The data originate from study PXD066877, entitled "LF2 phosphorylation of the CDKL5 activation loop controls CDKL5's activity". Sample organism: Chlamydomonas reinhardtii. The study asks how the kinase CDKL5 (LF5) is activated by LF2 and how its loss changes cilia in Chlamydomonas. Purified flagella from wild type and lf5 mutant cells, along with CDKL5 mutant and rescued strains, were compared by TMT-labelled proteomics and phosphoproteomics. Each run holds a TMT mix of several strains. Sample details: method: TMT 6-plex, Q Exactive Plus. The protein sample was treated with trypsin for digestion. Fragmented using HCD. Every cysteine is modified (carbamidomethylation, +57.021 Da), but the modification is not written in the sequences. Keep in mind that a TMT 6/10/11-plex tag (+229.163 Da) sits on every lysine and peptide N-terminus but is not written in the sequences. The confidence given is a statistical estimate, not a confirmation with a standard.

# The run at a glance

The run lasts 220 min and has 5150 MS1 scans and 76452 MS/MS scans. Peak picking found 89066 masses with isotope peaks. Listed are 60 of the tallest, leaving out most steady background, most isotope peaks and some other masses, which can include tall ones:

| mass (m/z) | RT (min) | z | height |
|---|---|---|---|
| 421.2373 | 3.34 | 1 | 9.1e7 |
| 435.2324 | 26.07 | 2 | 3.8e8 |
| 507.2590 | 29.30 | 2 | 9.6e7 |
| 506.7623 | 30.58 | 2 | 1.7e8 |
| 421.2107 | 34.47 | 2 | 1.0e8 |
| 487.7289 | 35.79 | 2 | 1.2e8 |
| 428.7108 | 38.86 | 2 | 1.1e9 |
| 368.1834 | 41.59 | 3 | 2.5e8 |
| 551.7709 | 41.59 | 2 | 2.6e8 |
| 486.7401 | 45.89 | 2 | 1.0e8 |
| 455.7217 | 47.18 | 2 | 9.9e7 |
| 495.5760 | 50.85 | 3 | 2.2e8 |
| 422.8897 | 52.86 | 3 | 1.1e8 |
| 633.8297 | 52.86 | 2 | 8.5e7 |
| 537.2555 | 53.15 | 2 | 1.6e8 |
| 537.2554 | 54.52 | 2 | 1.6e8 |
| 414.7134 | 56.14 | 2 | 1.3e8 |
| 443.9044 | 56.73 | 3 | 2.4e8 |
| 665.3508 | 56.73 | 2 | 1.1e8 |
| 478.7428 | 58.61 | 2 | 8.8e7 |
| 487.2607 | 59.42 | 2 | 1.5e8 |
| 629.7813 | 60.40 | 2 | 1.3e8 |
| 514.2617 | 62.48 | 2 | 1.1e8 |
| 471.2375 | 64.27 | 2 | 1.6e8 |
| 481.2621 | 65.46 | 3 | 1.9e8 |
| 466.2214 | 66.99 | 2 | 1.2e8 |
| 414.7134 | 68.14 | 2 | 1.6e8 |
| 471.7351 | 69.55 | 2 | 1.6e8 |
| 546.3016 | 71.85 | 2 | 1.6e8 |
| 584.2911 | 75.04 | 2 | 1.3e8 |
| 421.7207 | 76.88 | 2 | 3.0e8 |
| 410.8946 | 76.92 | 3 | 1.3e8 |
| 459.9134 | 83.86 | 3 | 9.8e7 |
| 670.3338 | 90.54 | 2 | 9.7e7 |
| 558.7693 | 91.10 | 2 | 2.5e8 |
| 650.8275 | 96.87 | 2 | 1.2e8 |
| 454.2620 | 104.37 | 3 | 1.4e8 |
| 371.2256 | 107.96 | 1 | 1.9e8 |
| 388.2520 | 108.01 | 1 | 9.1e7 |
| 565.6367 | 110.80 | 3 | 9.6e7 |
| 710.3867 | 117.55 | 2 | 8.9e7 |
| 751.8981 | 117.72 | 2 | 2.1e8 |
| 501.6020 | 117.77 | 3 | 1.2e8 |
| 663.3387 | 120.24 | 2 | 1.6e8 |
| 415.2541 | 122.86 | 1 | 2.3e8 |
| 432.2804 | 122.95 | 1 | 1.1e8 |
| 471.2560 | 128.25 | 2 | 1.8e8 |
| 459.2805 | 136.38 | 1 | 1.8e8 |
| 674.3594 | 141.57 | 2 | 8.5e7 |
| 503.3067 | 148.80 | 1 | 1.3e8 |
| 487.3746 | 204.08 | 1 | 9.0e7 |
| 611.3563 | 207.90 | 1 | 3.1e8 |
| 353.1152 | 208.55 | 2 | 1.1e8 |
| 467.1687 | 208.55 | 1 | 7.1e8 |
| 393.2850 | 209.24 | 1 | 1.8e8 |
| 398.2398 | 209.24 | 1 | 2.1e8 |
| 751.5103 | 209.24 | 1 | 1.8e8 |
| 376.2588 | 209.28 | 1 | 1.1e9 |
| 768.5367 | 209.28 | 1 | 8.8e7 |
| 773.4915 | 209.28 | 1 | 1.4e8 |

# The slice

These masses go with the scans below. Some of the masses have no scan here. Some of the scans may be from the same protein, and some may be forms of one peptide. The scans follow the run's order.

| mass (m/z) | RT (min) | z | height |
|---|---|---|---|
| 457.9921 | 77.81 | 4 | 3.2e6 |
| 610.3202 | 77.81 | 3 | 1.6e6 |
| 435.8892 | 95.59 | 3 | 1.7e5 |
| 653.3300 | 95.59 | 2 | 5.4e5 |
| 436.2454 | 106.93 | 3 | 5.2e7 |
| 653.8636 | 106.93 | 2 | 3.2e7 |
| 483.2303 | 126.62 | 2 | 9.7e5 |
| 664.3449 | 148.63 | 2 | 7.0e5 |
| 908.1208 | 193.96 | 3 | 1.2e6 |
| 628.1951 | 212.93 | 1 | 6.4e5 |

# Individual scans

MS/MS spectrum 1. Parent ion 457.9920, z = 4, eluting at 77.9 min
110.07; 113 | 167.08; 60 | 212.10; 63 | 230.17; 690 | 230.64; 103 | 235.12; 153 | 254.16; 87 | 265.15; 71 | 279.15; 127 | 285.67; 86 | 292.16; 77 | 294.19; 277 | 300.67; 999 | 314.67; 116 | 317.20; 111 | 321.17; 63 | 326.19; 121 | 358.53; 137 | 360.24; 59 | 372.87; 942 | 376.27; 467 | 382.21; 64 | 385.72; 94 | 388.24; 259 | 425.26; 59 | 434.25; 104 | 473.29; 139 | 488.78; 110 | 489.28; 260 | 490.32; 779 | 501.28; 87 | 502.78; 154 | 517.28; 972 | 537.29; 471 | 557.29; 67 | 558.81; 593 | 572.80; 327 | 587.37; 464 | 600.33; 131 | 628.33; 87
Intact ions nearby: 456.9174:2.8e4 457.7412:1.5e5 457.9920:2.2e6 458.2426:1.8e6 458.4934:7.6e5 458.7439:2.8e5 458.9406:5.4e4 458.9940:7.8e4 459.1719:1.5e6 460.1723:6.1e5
Match: SAEPRPHS[+79.9663]APNK (near certain, 99%)
Protein: Flagellar associated protein (CHLRE_16g654150v5, A0A2K3CT22)
Assigned peaks: 517.28: b3; 490.32: y2; 230.17: intact tag; 537.29: b8-H3PO4++; 376.27: y1; 587.37: y3; 572.80: b9-H3PO4++; 294.19: y3++; 489.28: a3; 388.24: b2; 502.78: b7++; 235.12: PH internal; 473.29: y2-NH3; 110.07: Imm-H; 317.20: b1; 434.25: b6++; 385.72: b5++; 254.16: PR internal; 285.67: y3-NH3++; 212.10: PN internal; 360.24: a2

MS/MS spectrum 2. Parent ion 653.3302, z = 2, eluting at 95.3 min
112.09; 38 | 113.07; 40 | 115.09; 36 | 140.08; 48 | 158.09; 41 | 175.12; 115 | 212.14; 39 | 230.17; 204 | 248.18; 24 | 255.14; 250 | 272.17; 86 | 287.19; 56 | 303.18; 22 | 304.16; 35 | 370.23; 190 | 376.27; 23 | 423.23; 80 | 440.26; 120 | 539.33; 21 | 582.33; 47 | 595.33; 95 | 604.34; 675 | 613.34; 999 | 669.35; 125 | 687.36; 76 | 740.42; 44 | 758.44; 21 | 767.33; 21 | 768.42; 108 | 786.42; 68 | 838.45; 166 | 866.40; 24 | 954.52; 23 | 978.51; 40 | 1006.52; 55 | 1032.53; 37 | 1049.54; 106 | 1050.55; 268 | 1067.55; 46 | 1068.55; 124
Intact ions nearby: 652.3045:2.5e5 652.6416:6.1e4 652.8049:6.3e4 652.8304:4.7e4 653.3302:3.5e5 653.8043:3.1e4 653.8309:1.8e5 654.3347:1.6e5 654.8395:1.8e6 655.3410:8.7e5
Match: GT[+79.9663]GGANVPAPR (near certain, 99%)
Protein: Flagellar associated protein (CHLRE_16g654150v5, A0A2K3CT22)
Assigned peaks: 604.34: precursor-H3PO4++; 255.14: y2-NH3; 230.17: intact tag; 370.23: b2-H3PO4; 838.45: y9; 669.35: b6-H3PO4; 440.26: y4; 175.12: y1; 768.42: b7-H3PO4; 272.17: y2; 423.23: y4-NH3; 287.19: b1; 158.09: y1-NH3; 112.09: Imm-R-NH3; 866.40: b7; 539.33: y5; 767.33: b6

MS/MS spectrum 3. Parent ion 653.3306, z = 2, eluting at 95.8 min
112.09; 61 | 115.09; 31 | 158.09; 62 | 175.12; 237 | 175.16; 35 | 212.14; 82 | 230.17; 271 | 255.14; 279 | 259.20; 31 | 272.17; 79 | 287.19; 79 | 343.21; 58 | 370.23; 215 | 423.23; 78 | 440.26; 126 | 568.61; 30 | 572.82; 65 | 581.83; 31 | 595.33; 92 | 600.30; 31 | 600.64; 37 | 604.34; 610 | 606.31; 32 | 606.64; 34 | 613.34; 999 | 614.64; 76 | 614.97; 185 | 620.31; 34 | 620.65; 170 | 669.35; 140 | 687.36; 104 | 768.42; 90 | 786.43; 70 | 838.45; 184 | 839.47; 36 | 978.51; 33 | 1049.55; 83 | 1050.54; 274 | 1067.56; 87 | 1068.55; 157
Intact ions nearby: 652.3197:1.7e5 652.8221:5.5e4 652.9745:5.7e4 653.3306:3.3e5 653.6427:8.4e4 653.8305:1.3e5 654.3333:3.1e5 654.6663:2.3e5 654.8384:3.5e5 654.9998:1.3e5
Same precursor as scan 2. Recurring here: that scan's b1, y1, y2, y4 and y9.
Match: GT[+79.9663]GGANVPAPR (near certain, 99%)
Protein: Flagellar associated protein (CHLRE_16g654150v5, A0A2K3CT22)
Assigned peaks: 604.34: precursor-H3PO4++; 255.14: y2-NH3; 230.17: intact tag; 175.12: y1; 370.23: b2-H3PO4; 838.45: y9; 669.35: b6-H3PO4; 440.26: y4; 768.42: b7-H3PO4; 287.19: b1; 272.17: y2; 423.23: y4-NH3; 158.09: y1-NH3; 112.09: Imm-R-NH3; 343.21: y3; 259.20: a1

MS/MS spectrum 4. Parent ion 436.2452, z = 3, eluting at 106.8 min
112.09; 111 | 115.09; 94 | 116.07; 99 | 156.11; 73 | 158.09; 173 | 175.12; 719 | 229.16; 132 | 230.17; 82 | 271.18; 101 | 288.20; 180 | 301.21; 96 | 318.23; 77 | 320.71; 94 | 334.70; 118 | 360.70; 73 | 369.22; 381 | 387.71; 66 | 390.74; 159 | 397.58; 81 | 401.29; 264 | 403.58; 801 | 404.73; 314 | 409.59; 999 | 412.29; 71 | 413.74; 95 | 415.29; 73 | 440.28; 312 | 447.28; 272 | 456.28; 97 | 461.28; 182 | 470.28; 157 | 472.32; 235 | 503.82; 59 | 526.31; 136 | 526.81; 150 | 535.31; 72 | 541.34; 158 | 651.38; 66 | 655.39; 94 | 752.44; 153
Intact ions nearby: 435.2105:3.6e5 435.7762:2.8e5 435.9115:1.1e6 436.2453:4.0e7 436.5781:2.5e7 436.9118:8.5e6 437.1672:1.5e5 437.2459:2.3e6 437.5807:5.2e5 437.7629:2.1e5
Match: ARPNS[+79.9663]ALLR (near certain, 99%)
Protein: Flagellar associated protein (CHLRE_16g654150v5, A0A2K3CT22)
Assigned peaks: 403.58: precursor-H3PO4+++; 175.12: y1; 369.22: b5-H3PO4++; 404.73: b6-H3PO4++; 440.28: b2-NH3; 401.29: y3; 472.32: y4; 461.28: b7-H3PO4++; 288.20: y2; 158.09: y1-NH3; 541.34: y5-H3PO4; 752.44: y7-H3PO4; 229.16: b2++; 334.70: b4++; 112.09: Imm-R-NH3; 271.18: y2-NH3; 301.21: b1; 655.39: y6-H3PO4; 230.17: intact tag; 651.38: b4-NH3

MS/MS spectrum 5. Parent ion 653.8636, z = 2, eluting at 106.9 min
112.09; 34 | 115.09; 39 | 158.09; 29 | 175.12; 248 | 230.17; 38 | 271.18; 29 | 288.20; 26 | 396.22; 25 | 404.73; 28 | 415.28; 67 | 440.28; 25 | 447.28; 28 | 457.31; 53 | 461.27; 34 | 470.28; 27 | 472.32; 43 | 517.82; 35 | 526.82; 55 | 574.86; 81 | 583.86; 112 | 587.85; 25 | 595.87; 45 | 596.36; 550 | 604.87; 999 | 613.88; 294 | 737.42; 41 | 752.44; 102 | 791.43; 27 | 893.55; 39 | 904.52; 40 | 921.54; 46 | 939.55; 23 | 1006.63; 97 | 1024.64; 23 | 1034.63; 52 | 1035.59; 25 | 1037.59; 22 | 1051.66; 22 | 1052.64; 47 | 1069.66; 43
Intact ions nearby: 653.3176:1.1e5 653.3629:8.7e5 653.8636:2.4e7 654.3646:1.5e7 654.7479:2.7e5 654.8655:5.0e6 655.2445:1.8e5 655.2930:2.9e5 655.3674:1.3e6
Same neutral mass as scan 4, at another charge and at about the same time. Recurring here: scan 4's y1, y2 and y4.
Match: ARPNS[+79.9663]ALLR (near certain, 99%)
Protein: Flagellar associated protein (CHLRE_16g654150v5, A0A2K3CT22)
Assigned peaks: 604.87: precursor-H3PO4++; 175.12: y1; 752.44: y7-H3PO4; 457.31: b2; 1034.63: b8-H3PO4; 921.54: b7-H3PO4; 472.32: y4; 737.42: b5-H3PO4; 230.17: intact tag; 517.82: b8-H3PO4++; 461.27: b7-H3PO4++; 112.09: Imm-R-NH3; 158.09: y1-NH3; 271.18: y2-NH3; 404.73: b6-H3PO4++; 288.20: y2; 440.28: b2-NH3

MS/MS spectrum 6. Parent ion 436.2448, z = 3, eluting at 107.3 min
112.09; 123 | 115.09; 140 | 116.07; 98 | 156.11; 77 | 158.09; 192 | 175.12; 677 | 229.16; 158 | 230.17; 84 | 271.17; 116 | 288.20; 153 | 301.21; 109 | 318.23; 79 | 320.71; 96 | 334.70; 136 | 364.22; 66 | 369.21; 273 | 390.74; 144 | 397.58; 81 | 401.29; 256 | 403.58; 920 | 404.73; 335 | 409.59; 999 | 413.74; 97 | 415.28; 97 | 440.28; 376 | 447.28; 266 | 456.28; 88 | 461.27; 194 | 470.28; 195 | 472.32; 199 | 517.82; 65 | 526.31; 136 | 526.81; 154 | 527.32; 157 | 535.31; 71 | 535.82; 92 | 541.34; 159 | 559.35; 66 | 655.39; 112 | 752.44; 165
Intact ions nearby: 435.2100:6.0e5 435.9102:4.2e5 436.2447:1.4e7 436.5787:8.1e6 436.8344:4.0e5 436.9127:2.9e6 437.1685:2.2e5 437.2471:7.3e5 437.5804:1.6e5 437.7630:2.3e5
Same neutral mass as scan 5, at another charge and at about the same time. Recurring here: scan 5's y1, y2 and y4.
Match: ARPNS[+79.9663]ALLR (near certain, 99%)
Protein: Flagellar associated protein (CHLRE_16g654150v5, A0A2K3CT22)
Assigned peaks: 403.58: precursor-H3PO4+++; 175.12: y1; 440.28: b2-NH3; 404.73: b6-H3PO4++; 369.21: b5-H3PO4++; 401.29: y3; 472.32: y4; 461.27: b7-H3PO4++; 158.09: y1-NH3; 752.44: y7-H3PO4; 541.34: y5-H3PO4; 229.16: b2++; 288.20: y2; 334.70: b4++; 112.09: Imm-R-NH3; 271.17: y2-NH3; 655.39: y6-H3PO4; 301.21: b1; 230.17: intact tag; 517.82: b8-H3PO4++

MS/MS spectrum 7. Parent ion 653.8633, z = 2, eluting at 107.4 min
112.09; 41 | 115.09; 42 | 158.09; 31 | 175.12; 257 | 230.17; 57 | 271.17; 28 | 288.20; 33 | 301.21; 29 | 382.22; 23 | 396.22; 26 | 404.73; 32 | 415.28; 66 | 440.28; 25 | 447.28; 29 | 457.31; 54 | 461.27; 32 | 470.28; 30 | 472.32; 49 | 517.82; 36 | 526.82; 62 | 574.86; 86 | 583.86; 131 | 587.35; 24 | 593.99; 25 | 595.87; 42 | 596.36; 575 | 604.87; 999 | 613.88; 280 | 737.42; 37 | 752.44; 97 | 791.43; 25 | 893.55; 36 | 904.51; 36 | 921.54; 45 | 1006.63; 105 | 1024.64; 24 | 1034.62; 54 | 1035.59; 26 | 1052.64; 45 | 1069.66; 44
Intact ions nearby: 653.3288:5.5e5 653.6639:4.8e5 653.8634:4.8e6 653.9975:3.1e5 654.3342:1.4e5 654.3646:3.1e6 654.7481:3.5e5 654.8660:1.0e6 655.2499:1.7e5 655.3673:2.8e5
The same neutral mass as scan 6, at another charge and at about the same time. Shared peaks include that scan's b1, y1, y2 and y4.
Match: ARPNS[+79.9663]ALLR (near certain, 99%)
Protein: Flagellar associated protein (CHLRE_16g654150v5, A0A2K3CT22)
Assigned peaks: 604.87: precursor-H3PO4++; 175.12: y1; 752.44: y7-H3PO4; 230.17: intact tag; 457.31: b2; 1034.62: b8-H3PO4; 472.32: y4; 921.54: b7-H3PO4; 112.09: Imm-R-NH3; 737.42: b5-H3PO4; 517.82: b8-H3PO4++; 288.20: y2; 404.73: b6-H3PO4++; 461.27: b7-H3PO4++; 158.09: y1-NH3; 301.21: b1; 271.17: y2-NH3; 440.28: b2-NH3

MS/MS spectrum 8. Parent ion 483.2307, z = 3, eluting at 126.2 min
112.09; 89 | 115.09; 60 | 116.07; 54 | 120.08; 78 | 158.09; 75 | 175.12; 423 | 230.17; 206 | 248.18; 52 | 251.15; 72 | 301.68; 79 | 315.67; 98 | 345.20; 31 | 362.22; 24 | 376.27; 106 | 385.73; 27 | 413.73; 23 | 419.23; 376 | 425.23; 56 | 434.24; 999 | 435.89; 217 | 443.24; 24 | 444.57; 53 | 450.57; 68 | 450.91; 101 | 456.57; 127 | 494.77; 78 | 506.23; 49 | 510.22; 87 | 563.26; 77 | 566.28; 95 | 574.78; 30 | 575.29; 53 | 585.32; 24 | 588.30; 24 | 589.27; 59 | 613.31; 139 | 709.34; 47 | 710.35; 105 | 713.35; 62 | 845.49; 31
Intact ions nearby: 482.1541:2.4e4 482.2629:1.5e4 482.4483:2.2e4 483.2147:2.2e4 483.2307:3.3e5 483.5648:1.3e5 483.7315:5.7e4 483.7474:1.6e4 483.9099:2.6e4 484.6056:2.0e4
Match: DRELT[+79.9663]SFDR (likely, 80%); alternatively DRELTS[+79.9663]FDR (long shot, 15%)
The peaks do not settle the modification site.
Protein: Flagellar associated protein (CHLRE_16g654150v5, A0A2K3CT22)
Assigned peaks for the leading candidate: 175.12: y1; 230.17: intact tag; 613.31: b3-NH3; 315.67: b3++; 112.09: Imm-R-NH3; 120.08: Imm-F; 158.09: y1-NH3; 251.15: b2++; 450.57: precursor-H3PO4+++; 506.23: b6++; 345.20: b1; 588.30: b8-H3PO4++; 413.73: b5-H3PO4++

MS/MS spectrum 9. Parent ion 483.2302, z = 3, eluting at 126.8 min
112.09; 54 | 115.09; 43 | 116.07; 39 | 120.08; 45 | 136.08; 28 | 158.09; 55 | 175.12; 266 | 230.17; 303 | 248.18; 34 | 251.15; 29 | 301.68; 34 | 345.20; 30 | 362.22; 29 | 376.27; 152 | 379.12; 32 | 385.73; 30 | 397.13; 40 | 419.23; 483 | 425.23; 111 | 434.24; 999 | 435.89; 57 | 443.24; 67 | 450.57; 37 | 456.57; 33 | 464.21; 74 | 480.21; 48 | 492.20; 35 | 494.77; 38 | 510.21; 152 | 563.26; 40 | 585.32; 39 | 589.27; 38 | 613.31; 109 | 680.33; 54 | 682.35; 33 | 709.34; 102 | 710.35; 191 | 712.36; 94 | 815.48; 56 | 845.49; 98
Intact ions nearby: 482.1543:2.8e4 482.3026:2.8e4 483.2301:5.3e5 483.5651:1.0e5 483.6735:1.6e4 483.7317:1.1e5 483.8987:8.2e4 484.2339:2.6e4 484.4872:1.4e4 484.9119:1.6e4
Match: DRELTS[+79.9663]FDR (toss-up, 45%); alternatively DRELT[+79.9663]SFDR (toss-up, 40%)
The peaks do not settle the modification site.
Protein: Flagellar associated protein (CHLRE_16g654150v5, A0A2K3CT22)
Assigned peaks for the leading candidate: 230.17: intact tag; 175.12: y1; 613.31: b3-NH3; 158.09: y1-NH3; 112.09: Imm-R-NH3; 120.08: Imm-F; 450.57: precursor-H3PO4+++; 345.20: b1; 251.15: b2++

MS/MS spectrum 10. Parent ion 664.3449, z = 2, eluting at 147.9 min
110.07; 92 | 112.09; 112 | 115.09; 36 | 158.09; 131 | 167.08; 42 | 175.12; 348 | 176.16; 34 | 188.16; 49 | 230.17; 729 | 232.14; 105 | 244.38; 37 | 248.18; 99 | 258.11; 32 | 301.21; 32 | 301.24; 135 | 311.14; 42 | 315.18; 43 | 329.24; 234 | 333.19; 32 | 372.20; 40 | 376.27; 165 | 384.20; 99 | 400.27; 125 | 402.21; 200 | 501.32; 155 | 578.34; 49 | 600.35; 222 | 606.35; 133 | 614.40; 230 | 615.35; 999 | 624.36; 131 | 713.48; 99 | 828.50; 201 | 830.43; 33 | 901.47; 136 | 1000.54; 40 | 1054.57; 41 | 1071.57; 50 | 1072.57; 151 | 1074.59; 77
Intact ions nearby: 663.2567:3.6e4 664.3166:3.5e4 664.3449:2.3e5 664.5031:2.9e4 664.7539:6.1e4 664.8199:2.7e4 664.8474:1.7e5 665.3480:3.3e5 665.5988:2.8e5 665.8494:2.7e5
Match: VATLVDS[+79.9663]TGR (likely, 80%); alternatively VATLVDST[+79.9663]GR (long shot, 20%)
The peaks do not settle the modification site.
Protein: Flagellar associated protein (CHLRE_16g654150v5, A0A2K3CT22)
Assigned peaks for the leading candidate: 615.35: precursor-H3PO4++; 230.17: intact tag; 175.12: y1; 329.24: b1; 614.40: b4; 828.50: b6; 402.21: y4-H3PO4; 501.32: b3; 901.47: y9-H3PO4; 301.24: a1; 158.09: y1-NH3; 400.27: b2; 112.09: Imm-R-NH3; 232.14: y2; 713.48: b5; 315.18: y3-H2O; 830.43: y8-H3PO4; 333.19: y3

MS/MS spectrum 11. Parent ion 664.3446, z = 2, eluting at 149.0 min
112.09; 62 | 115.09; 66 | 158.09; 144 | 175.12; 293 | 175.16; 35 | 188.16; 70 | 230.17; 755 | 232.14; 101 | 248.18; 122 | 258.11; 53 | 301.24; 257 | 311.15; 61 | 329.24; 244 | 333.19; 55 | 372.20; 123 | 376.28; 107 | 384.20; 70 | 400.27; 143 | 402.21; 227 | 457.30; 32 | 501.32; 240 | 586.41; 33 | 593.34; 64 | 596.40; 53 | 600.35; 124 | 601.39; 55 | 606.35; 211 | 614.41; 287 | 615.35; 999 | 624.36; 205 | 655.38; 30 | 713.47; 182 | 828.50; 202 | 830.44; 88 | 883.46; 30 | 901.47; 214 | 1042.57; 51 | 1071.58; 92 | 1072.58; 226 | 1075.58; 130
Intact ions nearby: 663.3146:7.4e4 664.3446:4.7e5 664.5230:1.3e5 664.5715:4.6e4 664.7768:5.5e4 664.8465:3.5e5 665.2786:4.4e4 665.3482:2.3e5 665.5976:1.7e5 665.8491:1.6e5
Match: VATLVDS[+79.9663]TGR (very likely, 95%)
Protein: Flagellar associated protein (CHLRE_16g654150v5, A0A2K3CT22)
Assigned peaks: 615.35: precursor-H3PO4++; 230.17: intact tag; 175.12: y1; 614.41: b4; 301.24: a1; 329.24: b1; 501.32: b3; 402.21: y4-H3PO4; 901.47: y9-H3PO4; 828.50: b6; 713.47: b5; 158.09: y1-NH3; 400.27: b2; 232.14: y2; 830.44: y8-H3PO4; 112.09: Imm-R-NH3; 333.19: y3; 596.40: b4-H2O; 586.41: a4

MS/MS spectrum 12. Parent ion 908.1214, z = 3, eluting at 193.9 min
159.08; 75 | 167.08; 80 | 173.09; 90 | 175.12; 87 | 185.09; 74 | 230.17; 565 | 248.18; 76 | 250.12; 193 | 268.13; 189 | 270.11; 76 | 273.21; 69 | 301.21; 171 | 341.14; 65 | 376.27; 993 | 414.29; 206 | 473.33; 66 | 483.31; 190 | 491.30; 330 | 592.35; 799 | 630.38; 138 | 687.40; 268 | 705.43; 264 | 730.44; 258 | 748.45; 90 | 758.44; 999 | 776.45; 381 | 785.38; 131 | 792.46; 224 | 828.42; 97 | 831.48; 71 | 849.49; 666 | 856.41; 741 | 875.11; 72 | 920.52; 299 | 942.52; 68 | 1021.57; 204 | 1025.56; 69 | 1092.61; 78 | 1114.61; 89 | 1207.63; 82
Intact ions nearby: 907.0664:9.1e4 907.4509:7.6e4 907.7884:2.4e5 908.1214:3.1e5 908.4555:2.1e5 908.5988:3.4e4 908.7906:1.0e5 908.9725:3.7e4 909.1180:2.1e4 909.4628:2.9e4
Match: AIS[+79.9663]FGAPSTASGSADATAGSITDK isolated at M+1 (near certain, 99%)
Protein: Flagellar associated protein (CHLRE_16g654150v5, A0A2K3CT22)
Assigned peaks: 758.44: b6-H3PO4; 376.27: y1; 592.35: y3; 856.41: b6; 849.49: y6; 230.17: intact tag; 491.30: y2; 920.52: y7; 687.40: b5-H3PO4; 705.43: y4; 792.46: y5; 414.29: b2; 1021.57: y8; 483.31: b3-H3PO4; 301.21: b1; 630.38: b4-H3PO4; 785.38: b5; 828.42: a6; 173.09: TA internal; 1114.61: b10-H3PO4; 1207.63: y10; 167.08: PS-H2O internal; 1092.61: y9; 159.08: AS internal; 185.09: PS internal; 831.48: y6-H2O; 273.21: a1; 942.52: b8-H3PO4

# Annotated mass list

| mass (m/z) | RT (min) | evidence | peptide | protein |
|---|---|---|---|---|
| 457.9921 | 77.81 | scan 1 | SAEPRPHS[+79.9663]APNK | Flagellar associated protein (A0A2K3CT22) |
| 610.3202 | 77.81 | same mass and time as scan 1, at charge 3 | SAEPRPHS[+79.9663]APNK | Flagellar associated protein (A0A2K3CT22) |
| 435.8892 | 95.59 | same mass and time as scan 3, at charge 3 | GT[+79.9663]GGANVPAPR | Flagellar associated protein (A0A2K3CT22) |
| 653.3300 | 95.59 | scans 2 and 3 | GT[+79.9663]GGANVPAPR | Flagellar associated protein (A0A2K3CT22) |
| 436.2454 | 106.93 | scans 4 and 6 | ARPNS[+79.9663]ALLR | Flagellar associated protein (A0A2K3CT22) |
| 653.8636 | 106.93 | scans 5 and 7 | ARPNS[+79.9663]ALLR | Flagellar associated protein (A0A2K3CT22) |
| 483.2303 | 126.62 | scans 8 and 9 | DRELT[+79.9663]SFDR (site uncertain) | Flagellar associated protein (A0A2K3CT22) |
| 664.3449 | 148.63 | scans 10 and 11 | VATLVDS[+79.9663]TGR | Flagellar associated protein (A0A2K3CT22) |
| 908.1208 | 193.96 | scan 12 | AIS[+79.9663]FGAPSTASGSADATAGSITDK isolated at M+1 | Flagellar associated protein (A0A2K3CT22) |
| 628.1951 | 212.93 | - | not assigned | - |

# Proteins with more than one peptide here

- Scans 1, 2, 3, 4, 5, 6, 7, 8, 9, 10, 11 and 12: 6 peptides of Flagellar associated protein (CHLRE_16g654150v5, A0A2K3CT22). These scans cover residues 135-146, 162-170, 177-200, 472-482, 529-537 and 686-695 of its 699 residues.